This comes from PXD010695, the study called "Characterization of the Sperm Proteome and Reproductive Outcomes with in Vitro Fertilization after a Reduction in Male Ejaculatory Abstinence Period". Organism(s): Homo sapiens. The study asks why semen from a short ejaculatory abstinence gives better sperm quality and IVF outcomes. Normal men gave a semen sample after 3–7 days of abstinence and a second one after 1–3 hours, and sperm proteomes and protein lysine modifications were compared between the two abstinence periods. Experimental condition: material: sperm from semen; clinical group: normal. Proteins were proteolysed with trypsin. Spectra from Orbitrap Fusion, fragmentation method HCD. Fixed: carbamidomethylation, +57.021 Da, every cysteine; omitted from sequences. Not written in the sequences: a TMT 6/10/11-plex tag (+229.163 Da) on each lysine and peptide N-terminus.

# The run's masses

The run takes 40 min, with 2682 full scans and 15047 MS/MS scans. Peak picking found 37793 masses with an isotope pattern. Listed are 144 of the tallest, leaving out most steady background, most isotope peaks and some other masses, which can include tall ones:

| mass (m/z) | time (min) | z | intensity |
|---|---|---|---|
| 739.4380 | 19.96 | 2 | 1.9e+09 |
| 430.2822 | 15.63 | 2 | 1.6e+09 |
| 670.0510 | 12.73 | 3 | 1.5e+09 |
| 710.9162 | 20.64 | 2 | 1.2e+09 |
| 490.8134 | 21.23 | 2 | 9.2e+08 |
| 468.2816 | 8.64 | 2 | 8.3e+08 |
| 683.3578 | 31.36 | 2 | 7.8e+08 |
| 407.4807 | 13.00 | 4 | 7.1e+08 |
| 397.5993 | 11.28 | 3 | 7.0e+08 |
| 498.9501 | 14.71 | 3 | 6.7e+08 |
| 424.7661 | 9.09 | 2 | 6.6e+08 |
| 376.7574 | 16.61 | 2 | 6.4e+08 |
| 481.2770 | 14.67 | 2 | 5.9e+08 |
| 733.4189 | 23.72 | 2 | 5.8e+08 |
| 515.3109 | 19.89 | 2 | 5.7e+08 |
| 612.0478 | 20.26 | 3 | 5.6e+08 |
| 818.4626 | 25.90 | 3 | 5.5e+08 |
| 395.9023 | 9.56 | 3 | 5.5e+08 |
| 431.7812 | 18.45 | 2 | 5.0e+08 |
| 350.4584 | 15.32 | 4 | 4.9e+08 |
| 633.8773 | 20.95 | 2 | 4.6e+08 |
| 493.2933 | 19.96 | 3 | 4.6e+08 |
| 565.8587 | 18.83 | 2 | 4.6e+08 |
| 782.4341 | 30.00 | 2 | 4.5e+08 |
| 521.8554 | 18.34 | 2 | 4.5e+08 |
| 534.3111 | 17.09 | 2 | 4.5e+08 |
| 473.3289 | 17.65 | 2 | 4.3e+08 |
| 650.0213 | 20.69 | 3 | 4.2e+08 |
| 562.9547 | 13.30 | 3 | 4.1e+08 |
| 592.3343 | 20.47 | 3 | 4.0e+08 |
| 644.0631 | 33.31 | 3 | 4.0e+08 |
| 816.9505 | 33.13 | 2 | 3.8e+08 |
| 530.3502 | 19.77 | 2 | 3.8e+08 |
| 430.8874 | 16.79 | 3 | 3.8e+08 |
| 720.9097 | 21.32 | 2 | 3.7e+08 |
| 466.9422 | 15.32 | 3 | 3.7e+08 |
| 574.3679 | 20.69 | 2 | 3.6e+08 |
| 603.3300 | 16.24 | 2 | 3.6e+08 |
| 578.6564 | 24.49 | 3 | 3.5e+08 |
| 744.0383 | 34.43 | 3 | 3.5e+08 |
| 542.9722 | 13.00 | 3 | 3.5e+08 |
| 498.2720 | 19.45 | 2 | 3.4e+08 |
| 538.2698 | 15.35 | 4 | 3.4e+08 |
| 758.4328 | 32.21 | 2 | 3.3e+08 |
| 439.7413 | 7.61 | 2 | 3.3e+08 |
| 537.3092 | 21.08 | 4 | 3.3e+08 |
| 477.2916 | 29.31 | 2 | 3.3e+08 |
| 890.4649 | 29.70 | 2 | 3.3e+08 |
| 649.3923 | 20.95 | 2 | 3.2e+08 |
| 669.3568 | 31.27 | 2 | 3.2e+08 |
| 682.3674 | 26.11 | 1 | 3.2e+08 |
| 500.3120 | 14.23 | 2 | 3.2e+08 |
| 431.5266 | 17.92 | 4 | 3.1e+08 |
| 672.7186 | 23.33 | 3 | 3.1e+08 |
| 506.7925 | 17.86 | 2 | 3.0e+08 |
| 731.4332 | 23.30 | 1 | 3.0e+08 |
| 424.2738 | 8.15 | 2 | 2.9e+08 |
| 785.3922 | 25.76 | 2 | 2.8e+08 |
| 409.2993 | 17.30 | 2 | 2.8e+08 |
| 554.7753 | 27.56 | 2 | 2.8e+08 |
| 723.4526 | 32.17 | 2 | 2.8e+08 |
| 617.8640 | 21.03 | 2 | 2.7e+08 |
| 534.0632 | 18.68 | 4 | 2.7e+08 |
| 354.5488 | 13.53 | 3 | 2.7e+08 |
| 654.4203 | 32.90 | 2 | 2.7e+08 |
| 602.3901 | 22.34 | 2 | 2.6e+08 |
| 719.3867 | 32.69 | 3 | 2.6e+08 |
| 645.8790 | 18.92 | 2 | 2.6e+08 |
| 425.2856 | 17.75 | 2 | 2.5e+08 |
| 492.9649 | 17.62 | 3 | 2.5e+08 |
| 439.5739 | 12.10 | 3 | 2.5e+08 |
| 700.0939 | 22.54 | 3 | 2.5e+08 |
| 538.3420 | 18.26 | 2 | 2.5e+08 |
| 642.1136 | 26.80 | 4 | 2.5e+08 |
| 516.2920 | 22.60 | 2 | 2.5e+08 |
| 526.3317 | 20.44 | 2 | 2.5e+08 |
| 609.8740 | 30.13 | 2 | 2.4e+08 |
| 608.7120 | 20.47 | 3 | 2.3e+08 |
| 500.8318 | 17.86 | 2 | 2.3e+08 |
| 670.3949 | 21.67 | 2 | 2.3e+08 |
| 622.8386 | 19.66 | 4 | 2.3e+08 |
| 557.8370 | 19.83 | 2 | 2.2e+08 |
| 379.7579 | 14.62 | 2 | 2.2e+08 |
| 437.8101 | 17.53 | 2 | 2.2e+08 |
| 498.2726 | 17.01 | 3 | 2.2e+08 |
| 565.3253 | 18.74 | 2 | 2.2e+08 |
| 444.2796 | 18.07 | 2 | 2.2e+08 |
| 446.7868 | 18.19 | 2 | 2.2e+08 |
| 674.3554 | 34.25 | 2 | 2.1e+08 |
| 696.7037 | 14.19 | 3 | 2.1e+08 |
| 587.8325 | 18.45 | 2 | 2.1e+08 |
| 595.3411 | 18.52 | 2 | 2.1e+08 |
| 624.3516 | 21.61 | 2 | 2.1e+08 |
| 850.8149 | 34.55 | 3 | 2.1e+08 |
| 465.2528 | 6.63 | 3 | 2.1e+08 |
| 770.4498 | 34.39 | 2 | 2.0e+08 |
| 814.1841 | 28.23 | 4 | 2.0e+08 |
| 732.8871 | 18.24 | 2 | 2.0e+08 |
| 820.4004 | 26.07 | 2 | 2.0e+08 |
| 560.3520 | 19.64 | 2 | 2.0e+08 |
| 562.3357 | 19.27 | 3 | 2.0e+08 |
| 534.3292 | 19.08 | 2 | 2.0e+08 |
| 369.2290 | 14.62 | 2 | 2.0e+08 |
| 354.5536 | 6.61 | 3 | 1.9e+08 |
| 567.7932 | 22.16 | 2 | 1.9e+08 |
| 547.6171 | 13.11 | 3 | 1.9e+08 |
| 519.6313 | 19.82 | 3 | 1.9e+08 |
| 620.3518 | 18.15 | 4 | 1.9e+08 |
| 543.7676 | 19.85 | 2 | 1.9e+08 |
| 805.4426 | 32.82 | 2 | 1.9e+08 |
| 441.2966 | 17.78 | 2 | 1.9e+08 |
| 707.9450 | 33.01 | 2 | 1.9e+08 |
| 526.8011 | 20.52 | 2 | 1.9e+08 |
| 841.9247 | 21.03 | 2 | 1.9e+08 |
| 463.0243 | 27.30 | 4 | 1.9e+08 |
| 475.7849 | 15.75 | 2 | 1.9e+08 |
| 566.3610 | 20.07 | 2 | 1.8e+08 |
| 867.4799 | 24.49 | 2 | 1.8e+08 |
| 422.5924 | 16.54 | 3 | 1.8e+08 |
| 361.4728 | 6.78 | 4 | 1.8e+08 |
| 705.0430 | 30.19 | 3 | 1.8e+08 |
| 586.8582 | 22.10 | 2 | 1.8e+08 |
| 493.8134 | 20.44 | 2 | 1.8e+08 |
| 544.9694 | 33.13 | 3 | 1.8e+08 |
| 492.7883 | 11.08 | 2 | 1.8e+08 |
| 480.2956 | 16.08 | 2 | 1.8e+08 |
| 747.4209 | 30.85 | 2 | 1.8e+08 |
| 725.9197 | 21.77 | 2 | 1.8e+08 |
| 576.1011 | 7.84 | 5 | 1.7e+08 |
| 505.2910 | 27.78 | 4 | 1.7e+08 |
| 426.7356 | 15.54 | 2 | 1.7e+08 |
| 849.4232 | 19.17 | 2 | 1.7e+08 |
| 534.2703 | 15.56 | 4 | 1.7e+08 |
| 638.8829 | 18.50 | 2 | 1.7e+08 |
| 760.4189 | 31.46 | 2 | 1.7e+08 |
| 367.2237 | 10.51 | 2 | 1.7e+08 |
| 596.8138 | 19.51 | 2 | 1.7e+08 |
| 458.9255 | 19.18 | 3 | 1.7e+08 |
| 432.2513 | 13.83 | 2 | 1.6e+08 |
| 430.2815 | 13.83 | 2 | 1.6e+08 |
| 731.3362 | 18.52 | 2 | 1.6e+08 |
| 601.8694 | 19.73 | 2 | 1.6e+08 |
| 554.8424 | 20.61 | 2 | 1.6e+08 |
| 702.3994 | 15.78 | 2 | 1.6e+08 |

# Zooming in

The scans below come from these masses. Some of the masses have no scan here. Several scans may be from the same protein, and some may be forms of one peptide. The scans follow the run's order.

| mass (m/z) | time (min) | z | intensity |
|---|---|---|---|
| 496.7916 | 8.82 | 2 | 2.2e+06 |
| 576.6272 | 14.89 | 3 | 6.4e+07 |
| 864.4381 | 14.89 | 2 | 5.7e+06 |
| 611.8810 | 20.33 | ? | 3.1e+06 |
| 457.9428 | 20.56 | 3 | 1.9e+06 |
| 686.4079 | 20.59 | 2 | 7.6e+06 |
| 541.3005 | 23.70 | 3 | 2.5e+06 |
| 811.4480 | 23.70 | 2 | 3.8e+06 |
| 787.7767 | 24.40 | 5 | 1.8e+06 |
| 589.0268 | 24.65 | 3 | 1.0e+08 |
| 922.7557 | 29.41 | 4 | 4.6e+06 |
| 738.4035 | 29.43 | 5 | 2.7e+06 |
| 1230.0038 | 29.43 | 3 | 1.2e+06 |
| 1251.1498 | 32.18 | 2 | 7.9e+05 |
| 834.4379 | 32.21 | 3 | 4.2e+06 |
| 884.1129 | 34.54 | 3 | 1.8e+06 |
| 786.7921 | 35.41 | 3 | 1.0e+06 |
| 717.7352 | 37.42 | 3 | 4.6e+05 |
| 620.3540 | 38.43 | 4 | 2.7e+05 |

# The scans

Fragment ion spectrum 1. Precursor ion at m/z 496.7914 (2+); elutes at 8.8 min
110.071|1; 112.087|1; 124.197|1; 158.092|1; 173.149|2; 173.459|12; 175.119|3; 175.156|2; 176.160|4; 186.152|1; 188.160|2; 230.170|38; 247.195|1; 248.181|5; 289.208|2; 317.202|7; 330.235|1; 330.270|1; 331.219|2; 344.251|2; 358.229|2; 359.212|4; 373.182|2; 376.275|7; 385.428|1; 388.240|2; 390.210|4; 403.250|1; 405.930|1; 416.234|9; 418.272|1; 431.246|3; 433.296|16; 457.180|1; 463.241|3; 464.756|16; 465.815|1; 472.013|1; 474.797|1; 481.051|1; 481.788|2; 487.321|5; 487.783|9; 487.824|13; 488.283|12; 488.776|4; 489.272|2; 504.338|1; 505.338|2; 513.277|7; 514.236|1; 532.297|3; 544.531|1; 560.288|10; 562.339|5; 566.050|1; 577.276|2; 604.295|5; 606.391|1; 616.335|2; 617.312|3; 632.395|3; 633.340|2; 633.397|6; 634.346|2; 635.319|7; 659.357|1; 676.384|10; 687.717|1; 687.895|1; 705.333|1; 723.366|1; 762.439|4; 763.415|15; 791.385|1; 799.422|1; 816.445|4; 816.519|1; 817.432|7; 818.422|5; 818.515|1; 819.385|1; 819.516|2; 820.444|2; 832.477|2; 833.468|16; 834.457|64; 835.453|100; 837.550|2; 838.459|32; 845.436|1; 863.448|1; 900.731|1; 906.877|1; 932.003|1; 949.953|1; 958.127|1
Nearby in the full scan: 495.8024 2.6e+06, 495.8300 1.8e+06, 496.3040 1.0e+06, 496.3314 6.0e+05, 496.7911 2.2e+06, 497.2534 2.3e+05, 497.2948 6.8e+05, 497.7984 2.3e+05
Candidates, best first: not identified

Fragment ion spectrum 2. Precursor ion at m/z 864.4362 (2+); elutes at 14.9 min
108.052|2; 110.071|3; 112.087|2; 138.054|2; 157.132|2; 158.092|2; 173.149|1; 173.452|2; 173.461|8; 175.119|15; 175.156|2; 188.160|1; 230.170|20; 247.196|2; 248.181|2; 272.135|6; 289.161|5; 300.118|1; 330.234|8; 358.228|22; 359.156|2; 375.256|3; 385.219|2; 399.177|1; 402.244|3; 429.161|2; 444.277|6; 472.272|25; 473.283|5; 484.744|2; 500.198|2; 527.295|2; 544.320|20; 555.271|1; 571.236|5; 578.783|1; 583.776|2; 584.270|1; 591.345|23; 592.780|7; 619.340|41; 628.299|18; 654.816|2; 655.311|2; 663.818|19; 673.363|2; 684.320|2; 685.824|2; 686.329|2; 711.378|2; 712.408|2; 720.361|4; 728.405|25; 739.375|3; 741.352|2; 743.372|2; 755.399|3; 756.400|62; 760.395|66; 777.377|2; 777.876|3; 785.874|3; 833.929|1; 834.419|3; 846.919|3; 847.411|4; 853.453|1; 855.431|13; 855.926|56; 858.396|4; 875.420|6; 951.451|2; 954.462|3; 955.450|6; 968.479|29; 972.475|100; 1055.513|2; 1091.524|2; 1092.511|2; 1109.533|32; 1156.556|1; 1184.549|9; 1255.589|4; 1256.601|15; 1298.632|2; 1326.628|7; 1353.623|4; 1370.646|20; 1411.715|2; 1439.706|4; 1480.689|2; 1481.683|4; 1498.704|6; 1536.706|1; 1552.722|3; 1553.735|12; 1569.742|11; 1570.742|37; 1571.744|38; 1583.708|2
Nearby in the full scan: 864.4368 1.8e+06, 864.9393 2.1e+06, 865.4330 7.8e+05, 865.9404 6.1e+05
Candidates, best first:
1. QNFHPDSEAAINR - 99%
Peak labels: 110.07 -> imm. H, 112.09 -> imm. R-NH3, 158.09 -> y(1)-NH3, 175.12 -> y(1), 230.17 -> tag ion, 272.14 -> y(2)-NH3, 289.16 -> y(2), 300.12 -> int(PDS), 330.23 -> a(1), 358.23 -> b(1), 359.16 -> int(SEAA), 385.22 -> y(3)-NH3, 399.18 -> int(NFH), 402.24 -> y(3), 429.16 -> int(PDSE), 444.28 -> a(2), 472.27 -> b(2), 473.28 -> y(4), 484.74 -> b(6)++, 500.20 -> int(PDSEA), 527.30 -> y(5)-NH3, 544.32 -> y(5), 555.27 -> y(10)++, 571.24 -> int(PDSEAA), 583.78 -> b(8)-H2O++, 584.27 -> b(8)-NH3++, 591.35 -> a(3), 592.78 -> b(8)++, 619.34 -> b(3), 628.30 -> b(9)++, 654.82 -> b(10)-H2O++, 663.82 -> b(10)++, 673.36 -> y(6), 685.82 -> y(12)++, 686.33 -> y(12)++ iso1, 720.36 -> b(11)++, 728.41 -> a(4), 739.38 -> b(4)-NH3, 743.37 -> y(7)-NH3, 756.40 -> b(4), 760.40 -> y(7), 777.38 -> b(12)++, 777.88 -> b(12)++ iso1, 853.45 -> b(5), 855.43 -> precursor-H2O++, 855.93 -> precursor-NH3++, 858.40 -> y(8)-NH3, 875.42 -> y(8), 951.45 -> b(6)-NH3, 954.46 -> y(9)-H2O, 955.45 -> y(9)-NH3, 968.48 -> b(6), 972.48 -> y(9), 1055.51 -> b(7), 1091.52 -> y(10)-H2O, 1092.51 -> y(10)-NH3, 1109.53 -> y(10), 1156.56 -> a(8), 1184.55 -> b(8), 1255.59 -> b(9), 1256.60 -> y(11), 1298.63 -> a(10), 1326.63 -> b(10), 1353.62 -> y(12)-NH3, 1370.65 -> y(12), 1411.72 -> a(11), 1439.71 -> b(11)

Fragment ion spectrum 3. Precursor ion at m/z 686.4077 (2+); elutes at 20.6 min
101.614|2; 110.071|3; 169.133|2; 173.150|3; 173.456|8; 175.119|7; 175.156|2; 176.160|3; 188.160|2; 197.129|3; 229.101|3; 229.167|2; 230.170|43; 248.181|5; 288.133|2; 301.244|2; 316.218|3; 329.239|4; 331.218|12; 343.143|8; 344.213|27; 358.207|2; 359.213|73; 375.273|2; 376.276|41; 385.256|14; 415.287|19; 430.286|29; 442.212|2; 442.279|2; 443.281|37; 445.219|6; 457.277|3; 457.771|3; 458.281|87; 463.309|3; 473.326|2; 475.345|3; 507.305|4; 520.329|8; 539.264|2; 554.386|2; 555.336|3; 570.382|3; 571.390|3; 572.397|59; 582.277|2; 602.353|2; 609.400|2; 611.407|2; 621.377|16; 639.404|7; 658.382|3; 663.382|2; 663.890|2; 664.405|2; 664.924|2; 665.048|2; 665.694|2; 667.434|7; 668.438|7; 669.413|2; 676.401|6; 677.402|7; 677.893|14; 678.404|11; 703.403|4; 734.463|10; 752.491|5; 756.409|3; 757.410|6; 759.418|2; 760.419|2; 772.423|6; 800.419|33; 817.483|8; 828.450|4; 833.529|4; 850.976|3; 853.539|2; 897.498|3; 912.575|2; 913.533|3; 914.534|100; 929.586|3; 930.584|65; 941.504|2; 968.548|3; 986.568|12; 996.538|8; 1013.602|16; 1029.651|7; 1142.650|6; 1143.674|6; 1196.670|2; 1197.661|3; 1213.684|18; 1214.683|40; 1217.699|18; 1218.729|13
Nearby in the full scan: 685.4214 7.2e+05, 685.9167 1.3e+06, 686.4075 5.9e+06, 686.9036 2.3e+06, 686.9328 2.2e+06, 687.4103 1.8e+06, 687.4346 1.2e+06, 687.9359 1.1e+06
Candidates, best first:
1. EVPMNPVK - 99%
Peak labels: 169.13 -> int(VP-CO), 197.13 -> int(VP), 229.10 -> int(PM), 230.17 -> tag ion, 331.22 -> a(1), 343.14 -> int(PMN), 359.21 -> b(1), 376.28 -> y(1), 430.29 -> a(2), 442.21 -> int(VPMN), 457.77 -> y(6)++, 458.28 -> b(2), 475.35 -> y(2), 507.31 -> y(7)++, 539.26 -> int(PMNPV), 554.39 -> y(3)-H2O, 555.34 -> b(3), 572.40 -> y(3), 669.41 -> y(4)-NH3, 677.40 -> precursor-H2O++, 677.89 -> precursor-NH3++, 772.42 -> a(5), 800.42 -> b(5), 817.48 -> y(5), 914.53 -> y(6), 968.55 -> a(7), 996.54 -> b(7), 1013.60 -> y(7)
Probably co-isolated: NVPVITGSK, 2+, precursor 686.93. Ions: 443.28 -> b(2), 463.31 -> y(2), 520.33 -> y(3), 621.38 -> y(4), 639.40 -> b(4), 734.46 -> y(5), 752.49 -> b(5), 833.53 -> y(6), 853.54 -> b(6), 930.58 -> y(7), 1029.65 -> y(8)

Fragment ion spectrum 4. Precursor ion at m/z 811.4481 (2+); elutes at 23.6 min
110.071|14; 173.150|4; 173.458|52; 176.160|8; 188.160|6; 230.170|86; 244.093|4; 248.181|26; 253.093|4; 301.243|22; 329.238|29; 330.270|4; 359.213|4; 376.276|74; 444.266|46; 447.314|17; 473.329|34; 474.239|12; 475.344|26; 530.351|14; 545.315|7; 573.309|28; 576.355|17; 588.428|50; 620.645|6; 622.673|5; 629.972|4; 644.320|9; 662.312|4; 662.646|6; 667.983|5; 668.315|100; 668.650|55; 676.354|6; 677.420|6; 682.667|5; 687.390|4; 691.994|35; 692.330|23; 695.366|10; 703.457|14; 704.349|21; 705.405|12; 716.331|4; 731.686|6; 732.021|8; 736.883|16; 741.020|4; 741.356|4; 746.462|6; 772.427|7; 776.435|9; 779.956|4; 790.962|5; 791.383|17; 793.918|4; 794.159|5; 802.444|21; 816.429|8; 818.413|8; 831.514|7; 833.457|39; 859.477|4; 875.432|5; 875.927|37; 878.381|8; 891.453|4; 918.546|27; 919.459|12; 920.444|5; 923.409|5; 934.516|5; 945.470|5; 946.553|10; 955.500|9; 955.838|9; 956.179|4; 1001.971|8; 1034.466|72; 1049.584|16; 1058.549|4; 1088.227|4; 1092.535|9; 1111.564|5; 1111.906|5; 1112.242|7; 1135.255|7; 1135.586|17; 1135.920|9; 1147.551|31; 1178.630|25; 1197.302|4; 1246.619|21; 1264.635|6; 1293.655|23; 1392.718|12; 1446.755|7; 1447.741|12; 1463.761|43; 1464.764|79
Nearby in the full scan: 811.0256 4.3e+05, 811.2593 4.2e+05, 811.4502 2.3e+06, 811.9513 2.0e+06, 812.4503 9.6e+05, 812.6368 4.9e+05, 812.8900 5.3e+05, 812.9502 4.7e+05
Candidates, best first:
1. VDEMSQDIVK - 99%
Peak labels: 230.17 -> tag ion, 301.24 -> a(1), 329.24 -> b(1), 376.28 -> y(1), 444.27 -> b(2), 475.34 -> y(2), 545.32 -> a(3), 573.31 -> b(3), 588.43 -> y(3), 676.35 -> a(4), 703.46 -> y(4), 704.35 -> b(4), 791.38 -> b(5), 802.44 -> precursor-H2O++, 831.51 -> y(5), 918.55 -> y(6), 1034.47 -> b(7), 1049.58 -> y(7), 1147.55 -> b(8), 1178.63 -> y(8), 1246.62 -> b(9), 1293.66 -> y(9)

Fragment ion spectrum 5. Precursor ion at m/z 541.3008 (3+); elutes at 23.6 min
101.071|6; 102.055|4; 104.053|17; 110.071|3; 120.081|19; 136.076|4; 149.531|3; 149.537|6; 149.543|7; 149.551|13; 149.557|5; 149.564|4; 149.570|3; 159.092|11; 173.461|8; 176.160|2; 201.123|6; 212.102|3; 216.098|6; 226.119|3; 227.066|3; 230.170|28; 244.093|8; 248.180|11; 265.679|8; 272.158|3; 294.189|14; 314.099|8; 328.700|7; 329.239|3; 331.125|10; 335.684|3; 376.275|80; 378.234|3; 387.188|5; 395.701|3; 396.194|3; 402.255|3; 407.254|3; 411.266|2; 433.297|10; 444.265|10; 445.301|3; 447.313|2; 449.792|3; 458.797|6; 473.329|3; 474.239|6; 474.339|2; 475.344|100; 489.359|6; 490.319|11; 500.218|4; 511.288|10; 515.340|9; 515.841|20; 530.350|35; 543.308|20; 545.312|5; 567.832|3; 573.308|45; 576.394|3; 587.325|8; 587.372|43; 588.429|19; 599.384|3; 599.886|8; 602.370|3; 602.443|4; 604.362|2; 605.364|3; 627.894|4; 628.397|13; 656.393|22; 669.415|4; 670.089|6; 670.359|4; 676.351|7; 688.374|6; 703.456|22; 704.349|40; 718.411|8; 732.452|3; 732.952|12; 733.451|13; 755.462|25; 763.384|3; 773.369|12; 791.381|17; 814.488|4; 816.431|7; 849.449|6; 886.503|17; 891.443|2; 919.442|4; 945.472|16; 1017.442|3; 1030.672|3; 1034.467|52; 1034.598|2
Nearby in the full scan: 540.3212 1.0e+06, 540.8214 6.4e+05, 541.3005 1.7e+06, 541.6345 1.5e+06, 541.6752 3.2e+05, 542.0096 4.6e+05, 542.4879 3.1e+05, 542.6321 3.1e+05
The same neutral mass as scan 4, in a different charge state and at about the same time. The peaks in common include scan 4's b(3), b(4), b(5), b(7), y(1), y(2), y(3) and y(4).
Candidates, best first:
1. VDEMSQDIVK - 99%
Peak labels: 101.07 -> imm. Q, 102.06 -> imm. E, 104.05 -> imm. M, 216.10 -> int(SQ), 230.17 -> tag ion, 244.09 -> int(QD), 329.24 -> b(1), 331.13 -> int(SQD), 376.28 -> y(1), 407.25 -> y(5)-H2O++, 444.27 -> b(2), 475.34 -> y(2), 545.31 -> a(3), 573.31 -> b(3), 588.43 -> y(3), 676.35 -> a(4), 703.46 -> y(4), 704.35 -> b(4), 763.38 -> a(5), 773.37 -> b(5)-H2O, 791.38 -> b(5), 814.49 -> y(5)-NH3, 891.44 -> a(6), 919.44 -> b(6), 1017.44 -> b(7)-NH3, 1034.47 -> b(7)

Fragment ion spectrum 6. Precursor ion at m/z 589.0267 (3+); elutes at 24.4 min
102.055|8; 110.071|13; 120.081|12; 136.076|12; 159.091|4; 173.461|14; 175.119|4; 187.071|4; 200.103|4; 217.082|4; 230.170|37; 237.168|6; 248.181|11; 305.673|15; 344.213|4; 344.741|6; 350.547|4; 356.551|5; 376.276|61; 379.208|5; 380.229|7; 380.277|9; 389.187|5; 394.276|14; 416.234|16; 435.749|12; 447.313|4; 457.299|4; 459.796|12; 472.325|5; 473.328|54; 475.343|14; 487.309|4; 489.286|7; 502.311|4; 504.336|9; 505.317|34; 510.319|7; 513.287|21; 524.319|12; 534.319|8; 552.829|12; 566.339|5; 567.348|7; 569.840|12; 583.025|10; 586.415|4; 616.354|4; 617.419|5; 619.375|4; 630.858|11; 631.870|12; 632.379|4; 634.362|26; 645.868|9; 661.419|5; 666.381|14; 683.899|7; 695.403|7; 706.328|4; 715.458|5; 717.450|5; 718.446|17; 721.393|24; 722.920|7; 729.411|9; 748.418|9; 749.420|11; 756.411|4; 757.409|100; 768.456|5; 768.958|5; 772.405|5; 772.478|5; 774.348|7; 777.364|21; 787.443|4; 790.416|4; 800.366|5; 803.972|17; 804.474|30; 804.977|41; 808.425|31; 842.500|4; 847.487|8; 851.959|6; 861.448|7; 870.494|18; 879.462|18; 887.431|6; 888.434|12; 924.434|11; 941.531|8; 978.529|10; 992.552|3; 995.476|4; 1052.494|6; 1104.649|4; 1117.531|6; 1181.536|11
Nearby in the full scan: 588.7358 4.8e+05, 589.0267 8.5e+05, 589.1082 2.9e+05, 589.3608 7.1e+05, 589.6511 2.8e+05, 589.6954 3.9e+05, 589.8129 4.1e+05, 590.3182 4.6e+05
Candidates, best first:
1. KTVMEGWVK - 99%
Peak labels: 102.06 -> imm. E, 159.09 -> imm. W, 230.17 -> tag ion, 344.74 -> b(2)++, 376.28 -> y(1), 394.28 -> b(3)++, 459.80 -> b(4)++, 475.34 -> y(2), 524.32 -> b(5)++, 552.83 -> b(6)++, 583.03 -> precursor-H2O+++, 645.87 -> b(7)++, 661.42 -> y(3), 695.40 -> b(8)++, 718.45 -> y(4), 847.49 -> y(5), 978.53 -> y(6), 1104.65 -> b(6)

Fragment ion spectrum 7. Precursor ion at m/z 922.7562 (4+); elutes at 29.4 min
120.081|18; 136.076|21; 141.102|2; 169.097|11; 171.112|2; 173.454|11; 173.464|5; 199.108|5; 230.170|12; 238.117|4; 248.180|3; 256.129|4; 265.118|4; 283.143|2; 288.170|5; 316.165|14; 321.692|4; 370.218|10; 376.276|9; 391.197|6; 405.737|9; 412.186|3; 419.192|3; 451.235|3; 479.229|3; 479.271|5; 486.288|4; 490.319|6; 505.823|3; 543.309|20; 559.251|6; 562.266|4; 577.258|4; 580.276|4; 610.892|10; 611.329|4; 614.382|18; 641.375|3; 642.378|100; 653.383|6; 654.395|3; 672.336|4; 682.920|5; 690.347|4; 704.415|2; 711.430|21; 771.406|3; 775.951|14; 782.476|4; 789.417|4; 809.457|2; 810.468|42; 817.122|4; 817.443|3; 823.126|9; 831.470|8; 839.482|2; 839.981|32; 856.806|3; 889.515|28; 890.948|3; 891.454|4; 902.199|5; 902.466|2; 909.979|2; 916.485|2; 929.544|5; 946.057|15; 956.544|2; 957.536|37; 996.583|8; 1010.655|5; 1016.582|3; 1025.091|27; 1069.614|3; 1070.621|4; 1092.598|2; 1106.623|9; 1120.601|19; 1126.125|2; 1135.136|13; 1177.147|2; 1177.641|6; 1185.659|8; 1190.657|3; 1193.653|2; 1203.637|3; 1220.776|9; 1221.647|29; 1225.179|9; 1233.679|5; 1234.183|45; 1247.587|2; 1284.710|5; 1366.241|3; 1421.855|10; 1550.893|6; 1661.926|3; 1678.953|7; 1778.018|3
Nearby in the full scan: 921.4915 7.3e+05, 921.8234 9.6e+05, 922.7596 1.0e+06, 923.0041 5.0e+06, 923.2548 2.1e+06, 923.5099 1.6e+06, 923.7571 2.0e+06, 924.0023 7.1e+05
Candidates, best first:
1. AGGAGVPAFYTPTGYGTLVQEGGSPIKYNK - 99%
Peak labels: 120.08 -> imm. F, 136.08 -> imm. Y, 141.10 -> int(PA-CO), 169.10 -> int(PA), 171.11 -> int(TP-CO), 199.11 -> int(TP), 230.17 -> tag ion, 238.12 -> int(PTG-H2O), 256.13 -> int(PTG), 265.12 -> int(YT), 316.17 -> int(PAF), 376.28 -> y(1), 412.19 -> int(FYT), 419.19 -> int(PTGY), 479.23 -> int(PAFY), 486.29 -> b(4), 490.32 -> y(2), 505.82 -> y(4)++, 543.31 -> b(5), 577.26 -> int(PTGYGT), 580.28 -> int(PAFYT), 610.89 -> y(6)++, 614.38 -> a(6), 642.38 -> b(6), 653.38 -> y(3), 682.92 -> y(8)++, 711.43 -> y(9)++, 775.95 -> y(10)++, 782.48 -> a(8), 810.47 -> b(8), 823.13 -> y(19)+++, 831.47 -> y(11)-NH3++, 839.98 -> y(11)++, 856.81 -> y(20)+++, 889.52 -> y(12)++, 929.54 -> a(9), 946.06 -> y(13)++, 957.54 -> b(9), 996.58 -> y(14)++, 1016.58 -> y(15)-NH3++, 1025.09 -> y(15)++, 1092.60 -> a(10), 1106.62 -> y(16)++, 1120.60 -> b(10), 1126.13 -> y(17)-H2O++, 1135.14 -> y(17)++, 1177.15 -> y(18)-NH3++, 1177.64 -> y(18)-NH3++ iso1, 1185.66 -> y(18)++, 1193.65 -> a(11), 1203.64 -> b(11)-H2O, 1220.78 -> y(6), 1221.65 -> b(11), 1225.18 -> y(19)-H2O++, 1234.18 -> y(19)++, 1284.71 -> y(20)++, 1366.24 -> y(21)++, 1421.86 -> y(9), 1550.89 -> y(10), 1661.93 -> y(11)-NH3, 1678.95 -> y(11), 1778.02 -> y(12)

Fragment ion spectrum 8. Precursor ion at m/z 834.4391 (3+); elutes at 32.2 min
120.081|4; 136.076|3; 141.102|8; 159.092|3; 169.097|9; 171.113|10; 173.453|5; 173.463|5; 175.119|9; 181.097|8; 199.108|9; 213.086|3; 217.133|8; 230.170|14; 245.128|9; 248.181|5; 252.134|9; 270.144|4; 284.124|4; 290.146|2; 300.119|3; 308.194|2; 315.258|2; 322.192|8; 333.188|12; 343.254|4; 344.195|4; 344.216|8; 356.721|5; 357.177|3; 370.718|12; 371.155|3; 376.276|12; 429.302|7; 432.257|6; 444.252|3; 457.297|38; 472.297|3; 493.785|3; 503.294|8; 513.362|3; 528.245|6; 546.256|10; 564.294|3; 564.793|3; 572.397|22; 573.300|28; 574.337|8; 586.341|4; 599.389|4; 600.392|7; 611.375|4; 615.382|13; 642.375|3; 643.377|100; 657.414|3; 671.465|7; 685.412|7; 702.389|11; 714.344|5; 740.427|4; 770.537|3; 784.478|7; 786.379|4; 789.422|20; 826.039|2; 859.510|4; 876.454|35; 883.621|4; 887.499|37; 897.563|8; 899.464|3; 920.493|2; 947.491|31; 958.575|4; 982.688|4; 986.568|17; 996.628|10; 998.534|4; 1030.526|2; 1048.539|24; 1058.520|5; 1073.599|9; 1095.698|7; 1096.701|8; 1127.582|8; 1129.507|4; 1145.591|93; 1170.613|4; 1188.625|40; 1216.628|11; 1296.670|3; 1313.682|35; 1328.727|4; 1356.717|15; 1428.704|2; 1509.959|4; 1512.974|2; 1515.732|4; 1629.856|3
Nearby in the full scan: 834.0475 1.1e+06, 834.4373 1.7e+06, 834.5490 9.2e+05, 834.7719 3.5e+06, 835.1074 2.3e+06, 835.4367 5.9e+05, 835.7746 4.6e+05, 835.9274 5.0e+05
Candidates, best first:
1. NLWPFVSDPAPTASSQAAVSAR - 99%
Peak labels: 120.08 -> imm. F, 141.10 -> int(PA-CO), 159.09 -> imm. W, 169.10 -> int(PA), 171.11 -> int(AV), 175.12 -> y(1), 181.10 -> int(PT-H2O), 199.11 -> int(PT), 213.09 -> int(DP), 217.13 -> int(PF-CO), 230.17 -> tag ion, 245.13 -> int(PF), 252.13 -> int(APT-H2O), 270.14 -> int(APT), 284.12 -> int(DPA), 300.12 -> int(SDP), 333.19 -> y(3), 344.20 -> int(PFV), 344.22 -> b(1), 357.18 -> int(PTAS), 371.16 -> int(SDPA), 429.30 -> a(2), 432.26 -> y(4), 457.30 -> b(2), 503.29 -> y(5), 546.26 -> int(PFVSD), 564.29 -> y(12)-H2O++, 564.79 -> y(12)-H2O++ iso1, 573.30 -> y(12)++, 574.34 -> y(6), 615.38 -> a(3), 643.38 -> b(3), 702.39 -> y(7), 740.43 -> b(4), 789.42 -> y(8), 876.45 -> y(9), 887.50 -> b(5), 947.49 -> y(10), 958.58 -> a(6), 986.57 -> b(6), 1030.53 -> y(11)-H2O, 1048.54 -> y(11), 1073.60 -> b(7), 1127.58 -> y(12)-H2O, 1145.59 -> y(12), 1170.61 -> b(8)-H2O, 1188.63 -> b(8), 1216.63 -> y(13), 1313.68 -> y(14), 1328.73 -> a(10), 1356.72 -> b(10), 1428.70 -> y(15), 1515.73 -> y(16)
Probably co-isolated: IENVVLVVPVK, 2+, precursor 834.05. Ions: 376.28 -> y(1), 472.30 -> b(2), 572.40 -> y(3), 586.34 -> b(3), 671.47 -> y(4), 685.41 -> b(4), 770.54 -> y(5), 784.48 -> b(5), 883.62 -> y(6), 897.56 -> b(6), 982.69 -> y(7), 996.63 -> b(7), 1095.70 -> b(8)

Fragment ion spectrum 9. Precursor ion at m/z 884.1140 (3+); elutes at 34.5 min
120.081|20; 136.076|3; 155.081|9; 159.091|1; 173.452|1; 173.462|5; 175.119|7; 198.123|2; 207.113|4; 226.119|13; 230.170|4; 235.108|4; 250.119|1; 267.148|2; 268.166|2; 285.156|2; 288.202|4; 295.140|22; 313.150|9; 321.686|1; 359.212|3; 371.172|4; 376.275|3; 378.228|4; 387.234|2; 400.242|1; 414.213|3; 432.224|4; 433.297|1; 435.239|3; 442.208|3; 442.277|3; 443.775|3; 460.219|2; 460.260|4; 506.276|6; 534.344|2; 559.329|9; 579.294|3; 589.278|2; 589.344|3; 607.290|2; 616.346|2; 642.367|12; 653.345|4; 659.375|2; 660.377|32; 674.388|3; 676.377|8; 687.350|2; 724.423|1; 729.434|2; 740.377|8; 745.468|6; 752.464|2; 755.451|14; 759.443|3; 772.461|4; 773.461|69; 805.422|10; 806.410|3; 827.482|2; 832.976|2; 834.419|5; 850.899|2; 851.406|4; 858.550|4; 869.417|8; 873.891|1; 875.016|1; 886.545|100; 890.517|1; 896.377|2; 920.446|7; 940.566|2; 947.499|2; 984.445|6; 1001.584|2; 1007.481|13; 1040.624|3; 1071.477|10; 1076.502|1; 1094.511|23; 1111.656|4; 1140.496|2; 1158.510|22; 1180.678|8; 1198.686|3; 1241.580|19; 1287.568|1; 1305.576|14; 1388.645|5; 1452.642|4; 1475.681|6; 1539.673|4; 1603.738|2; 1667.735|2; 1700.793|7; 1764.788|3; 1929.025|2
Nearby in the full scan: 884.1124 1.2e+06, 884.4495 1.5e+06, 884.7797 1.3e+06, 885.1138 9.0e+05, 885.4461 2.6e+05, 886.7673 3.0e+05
Candidates, best first:
1. ETVTILPGASFFSSDESFAM[+15.9949]IR - 99%
Peak labels: 120.08 -> imm. F, 155.08 -> int(PG), 175.12 -> y(1), 207.11 -> int(SF-CO), 226.12 -> int(PGA), 230.17 -> tag ion, 235.11 -> int(SF), 268.17 -> int(LPG), 288.20 -> y(2), 313.15 -> int(PGAS), 359.21 -> b(1), 435.24 -> y(3), 442.28 -> y(4)-CH4SO, 460.22 -> int(PGASF), 460.26 -> b(2), 506.28 -> y(4), 559.33 -> b(3), 589.34 -> y(5)-CH4SO, 607.29 -> int(PGASFF), 642.37 -> b(4)-H2O, 653.35 -> y(5), 660.38 -> b(4), 676.38 -> y(6)-CH4SO, 740.38 -> y(6), 745.47 -> a(5), 755.45 -> b(5)-H2O, 773.46 -> b(5), 805.42 -> y(7)-CH4SO, 851.41 -> y(7)-H2O, 858.55 -> a(6), 869.42 -> y(7), 873.89 -> y(16)-H2O++, 886.55 -> b(6), 920.45 -> y(8)-CH4SO, 984.45 -> y(8), 1007.48 -> y(9)-CH4SO, 1040.62 -> b(8), 1071.48 -> y(9), 1094.51 -> y(10)-CH4SO, 1111.66 -> b(9), 1140.50 -> y(10)-H2O, 1158.51 -> y(10), 1180.68 -> b(10)-H2O, 1198.69 -> b(10), 1241.58 -> y(11)-CH4SO, 1287.57 -> y(11)-H2O, 1305.58 -> y(11), 1388.65 -> y(12)-CH4SO, 1452.64 -> y(12), 1475.68 -> y(13)-CH4SO, 1539.67 -> y(13), 1603.74 -> y(15)-CH4SO, 1667.74 -> y(15), 1700.79 -> y(16)-CH4SO, 1764.79 -> y(16)

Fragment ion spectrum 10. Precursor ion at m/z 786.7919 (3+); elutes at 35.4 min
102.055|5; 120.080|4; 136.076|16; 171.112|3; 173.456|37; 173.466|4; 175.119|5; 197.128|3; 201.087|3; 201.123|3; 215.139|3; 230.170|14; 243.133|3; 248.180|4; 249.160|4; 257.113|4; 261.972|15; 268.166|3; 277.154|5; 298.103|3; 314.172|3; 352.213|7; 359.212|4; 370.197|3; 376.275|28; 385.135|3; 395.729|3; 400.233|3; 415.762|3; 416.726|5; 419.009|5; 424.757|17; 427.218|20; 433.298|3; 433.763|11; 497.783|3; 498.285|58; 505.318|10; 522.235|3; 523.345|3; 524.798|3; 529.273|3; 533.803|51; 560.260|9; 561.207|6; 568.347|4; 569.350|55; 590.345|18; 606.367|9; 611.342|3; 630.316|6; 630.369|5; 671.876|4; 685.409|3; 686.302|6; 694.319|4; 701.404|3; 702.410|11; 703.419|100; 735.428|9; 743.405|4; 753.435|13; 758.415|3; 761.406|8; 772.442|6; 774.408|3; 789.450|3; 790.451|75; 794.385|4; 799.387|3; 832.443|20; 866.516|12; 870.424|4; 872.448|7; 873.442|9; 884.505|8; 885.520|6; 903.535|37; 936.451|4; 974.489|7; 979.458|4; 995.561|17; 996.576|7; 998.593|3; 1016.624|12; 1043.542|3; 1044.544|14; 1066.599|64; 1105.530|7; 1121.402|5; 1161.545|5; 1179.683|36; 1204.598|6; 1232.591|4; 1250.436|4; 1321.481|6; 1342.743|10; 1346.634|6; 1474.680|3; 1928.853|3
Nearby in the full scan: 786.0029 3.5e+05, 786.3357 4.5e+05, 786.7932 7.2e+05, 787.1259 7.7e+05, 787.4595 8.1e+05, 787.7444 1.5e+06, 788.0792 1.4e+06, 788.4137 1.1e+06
Candidates, best first:
1. EPIPSLEAIYLLSPTEK - 99%
Peak labels: 102.06 -> imm. E, 136.08 -> imm. Y, 201.09 -> int(EA), 201.12 -> int(SL), 215.14 -> int(LE-CO), 230.17 -> tag ion, 243.13 -> int(LE), 249.16 -> int(IY-CO), 277.15 -> int(IY), 314.17 -> int(LEA), 352.21 -> y(4)++, 359.21 -> b(1), 376.28 -> y(1), 395.73 -> y(5)++, 427.22 -> int(PSLE), 505.32 -> y(2), 569.35 -> b(3), 590.35 -> y(8)++, 606.37 -> y(3), 611.34 -> int(PSLEAI), 685.41 -> y(4)-H2O, 703.42 -> y(4), 735.43 -> b(5)-H2O, 753.44 -> b(5), 772.44 -> y(5)-H2O, 790.45 -> y(5), 866.52 -> b(6), 885.52 -> y(6)-H2O, 903.54 -> y(6), 995.56 -> b(7), 1016.62 -> y(7), 1066.60 -> b(8), 1179.68 -> b(9), 1342.74 -> b(10)

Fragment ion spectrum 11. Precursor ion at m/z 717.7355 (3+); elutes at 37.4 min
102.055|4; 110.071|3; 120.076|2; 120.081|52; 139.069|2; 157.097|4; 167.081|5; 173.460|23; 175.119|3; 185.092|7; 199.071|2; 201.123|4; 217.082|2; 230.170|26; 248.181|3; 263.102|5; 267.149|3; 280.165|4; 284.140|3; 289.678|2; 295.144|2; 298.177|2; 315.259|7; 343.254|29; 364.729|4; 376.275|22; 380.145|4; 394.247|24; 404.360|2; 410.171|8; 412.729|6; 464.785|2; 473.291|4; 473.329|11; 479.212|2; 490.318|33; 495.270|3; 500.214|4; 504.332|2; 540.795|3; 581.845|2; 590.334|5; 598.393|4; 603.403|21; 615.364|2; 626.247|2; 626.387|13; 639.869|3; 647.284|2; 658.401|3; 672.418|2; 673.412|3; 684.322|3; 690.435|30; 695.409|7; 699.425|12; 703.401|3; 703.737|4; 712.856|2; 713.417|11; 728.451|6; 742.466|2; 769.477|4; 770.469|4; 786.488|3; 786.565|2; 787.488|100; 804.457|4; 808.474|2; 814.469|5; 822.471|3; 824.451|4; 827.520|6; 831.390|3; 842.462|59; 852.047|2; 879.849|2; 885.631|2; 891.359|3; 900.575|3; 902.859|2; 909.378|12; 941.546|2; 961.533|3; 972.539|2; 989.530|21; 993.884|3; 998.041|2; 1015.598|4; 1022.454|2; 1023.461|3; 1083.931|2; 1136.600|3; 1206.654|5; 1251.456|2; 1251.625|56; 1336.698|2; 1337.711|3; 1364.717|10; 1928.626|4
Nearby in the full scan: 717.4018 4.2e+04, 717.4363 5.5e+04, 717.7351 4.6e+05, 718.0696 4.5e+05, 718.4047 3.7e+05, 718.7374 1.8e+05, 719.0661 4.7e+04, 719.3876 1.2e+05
Candidates, best first:
1. IPWSEFFDLPSLNK - 99%
Peak labels: 102.06 -> imm. E, 120.08 -> imm. F, 157.10 -> int(PS-CO), 167.08 -> int(PS-H2O), 185.09 -> int(PS), 199.07 -> int(SE-H2O), 201.12 -> int(SL), 217.08 -> int(SE), 230.17 -> tag ion, 263.10 -> int(FD), 267.15 -> int(FF-CO), 280.17 -> int(LPS-H2O), 284.14 -> int(PW), 295.14 -> int(FF), 298.18 -> int(LPS), 315.26 -> a(1), 343.25 -> b(1), 376.28 -> y(1), 394.25 -> y(5)++, 410.17 -> int(FFD), 473.29 -> y(2)-NH3, 490.32 -> y(2), 500.21 -> int(PWSE), 598.39 -> a(3), 603.40 -> y(3), 626.39 -> b(3), 647.28 -> int(PWSEF), 673.41 -> y(4)-NH3, 690.44 -> y(4), 695.41 -> b(4)-H2O, 713.42 -> b(4), 769.48 -> y(5)-H2O, 770.47 -> y(5)-NH3, 787.49 -> y(5), 814.47 -> a(5), 824.45 -> b(5)-H2O, 842.46 -> b(5), 900.58 -> y(6), 961.53 -> a(6), 989.53 -> b(6), 1015.60 -> y(7), 1136.60 -> b(7), 1251.63 -> b(8), 1364.72 -> b(9)

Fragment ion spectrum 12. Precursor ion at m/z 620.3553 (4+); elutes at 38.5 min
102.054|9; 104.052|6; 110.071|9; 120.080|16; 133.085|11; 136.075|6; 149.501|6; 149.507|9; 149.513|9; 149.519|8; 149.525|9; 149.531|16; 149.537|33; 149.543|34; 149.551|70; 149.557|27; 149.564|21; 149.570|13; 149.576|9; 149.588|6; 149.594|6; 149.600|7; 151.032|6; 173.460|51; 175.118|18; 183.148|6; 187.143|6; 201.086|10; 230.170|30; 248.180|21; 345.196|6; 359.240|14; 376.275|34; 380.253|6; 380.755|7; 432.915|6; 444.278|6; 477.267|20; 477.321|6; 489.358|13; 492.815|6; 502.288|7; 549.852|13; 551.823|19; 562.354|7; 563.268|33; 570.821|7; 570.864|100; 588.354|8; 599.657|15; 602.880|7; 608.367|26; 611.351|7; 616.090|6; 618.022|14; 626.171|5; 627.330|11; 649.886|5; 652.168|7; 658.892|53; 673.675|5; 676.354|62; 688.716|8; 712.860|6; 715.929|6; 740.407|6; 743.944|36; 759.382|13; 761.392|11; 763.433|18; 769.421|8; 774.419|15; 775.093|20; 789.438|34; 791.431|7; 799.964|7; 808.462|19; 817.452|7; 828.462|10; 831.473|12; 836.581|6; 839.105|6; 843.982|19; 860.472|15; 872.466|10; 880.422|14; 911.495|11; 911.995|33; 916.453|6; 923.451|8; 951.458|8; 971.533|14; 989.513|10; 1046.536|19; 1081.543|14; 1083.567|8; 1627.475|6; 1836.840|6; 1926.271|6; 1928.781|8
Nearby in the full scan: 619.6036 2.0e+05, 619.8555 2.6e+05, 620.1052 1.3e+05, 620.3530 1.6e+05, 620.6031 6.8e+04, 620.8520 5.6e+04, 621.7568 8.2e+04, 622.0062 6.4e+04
Candidates, best first:
1. MSDILAEGITIVEDINKR with an M+3 precursor - 99%
Peak labels: 102.05 -> imm. E, 104.05 -> imm. M, 175.12 -> y(1), 230.17 -> tag ion, 380.25 -> y(4)++, 380.76 -> y(4)++ iso1, 502.29 -> y(6)++, 551.82 -> y(7)++, 563.27 -> b(3), 608.37 -> y(8)++, 649.89 -> y(9)-H2O++, 658.89 -> y(9)++, 676.35 -> b(4), 743.94 -> y(11)++, 789.44 -> b(5), 808.46 -> y(12)++, 843.98 -> y(13)++, 860.47 -> b(6), 989.51 -> b(7), 1046.54 -> b(8)

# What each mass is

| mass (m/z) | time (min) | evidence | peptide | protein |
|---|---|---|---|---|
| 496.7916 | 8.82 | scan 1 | unknown | - |
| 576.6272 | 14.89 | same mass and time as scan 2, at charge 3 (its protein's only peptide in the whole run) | QNFHPDSEAAINR | FTMT (rests on one peptide) |
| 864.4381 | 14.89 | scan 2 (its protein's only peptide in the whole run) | QNFHPDSEAAINR | FTMT (rests on one peptide) |
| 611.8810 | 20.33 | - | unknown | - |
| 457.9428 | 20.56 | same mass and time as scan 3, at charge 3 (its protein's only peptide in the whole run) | EVPMNPVK | IRF6 (rests on one peptide) |
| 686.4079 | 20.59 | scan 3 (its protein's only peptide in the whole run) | EVPMNPVK | IRF6 (rests on one peptide) |
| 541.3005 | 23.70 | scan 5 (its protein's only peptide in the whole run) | VDEMSQDIVK | EIF3H (rests on one peptide) |
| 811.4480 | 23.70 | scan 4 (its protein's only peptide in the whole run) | VDEMSQDIVK | EIF3H (rests on one peptide) |
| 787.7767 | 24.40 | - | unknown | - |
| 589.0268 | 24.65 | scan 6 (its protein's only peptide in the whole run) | KTVMEGWVK | HTD2 (rests on one peptide) |
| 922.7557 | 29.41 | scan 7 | AGGAGVPAFYTPTGYGTLVQEGGSPIKYNK | OXCT1 |
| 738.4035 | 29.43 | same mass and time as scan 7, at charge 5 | AGGAGVPAFYTPTGYGTLVQEGGSPIKYNK | OXCT1 |
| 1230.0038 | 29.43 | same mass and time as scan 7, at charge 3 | AGGAGVPAFYTPTGYGTLVQEGGSPIKYNK | OXCT1 |
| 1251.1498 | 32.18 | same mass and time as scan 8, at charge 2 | NLWPFVSDPAPTASSQAAVSAR | STXBP2 |
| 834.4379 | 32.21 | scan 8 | NLWPFVSDPAPTASSQAAVSAR | STXBP2 |
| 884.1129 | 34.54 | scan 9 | ETVTILPGASFFSSDESFAM[+15.9949]IR | OXCT1 |
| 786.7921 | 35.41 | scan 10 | EPIPSLEAIYLLSPTEK | STXBP2 |
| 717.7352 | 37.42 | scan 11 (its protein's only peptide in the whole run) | IPWSEFFDLPSLNK | POFUT2 (rests on one peptide) |
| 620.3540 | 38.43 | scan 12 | MSDILAEGITIVEDINKR with an M+3 precursor | STXBP2 |

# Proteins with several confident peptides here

- Scans 7 and 9: 2 peptides of Succinyl-CoA:3-ketoacid coenzyme A transferase 1, mitochondrial (OXCT1, P55809). These scans cover residues 147-176 and 369-390 of its 520 residues.
- Scans 8, 10 and 12: 3 peptides of Syntaxin-binding protein 2 (STXBP2, Q15833). These scans cover residues 47-64, 66-82 and 494-515 of its 593 residues.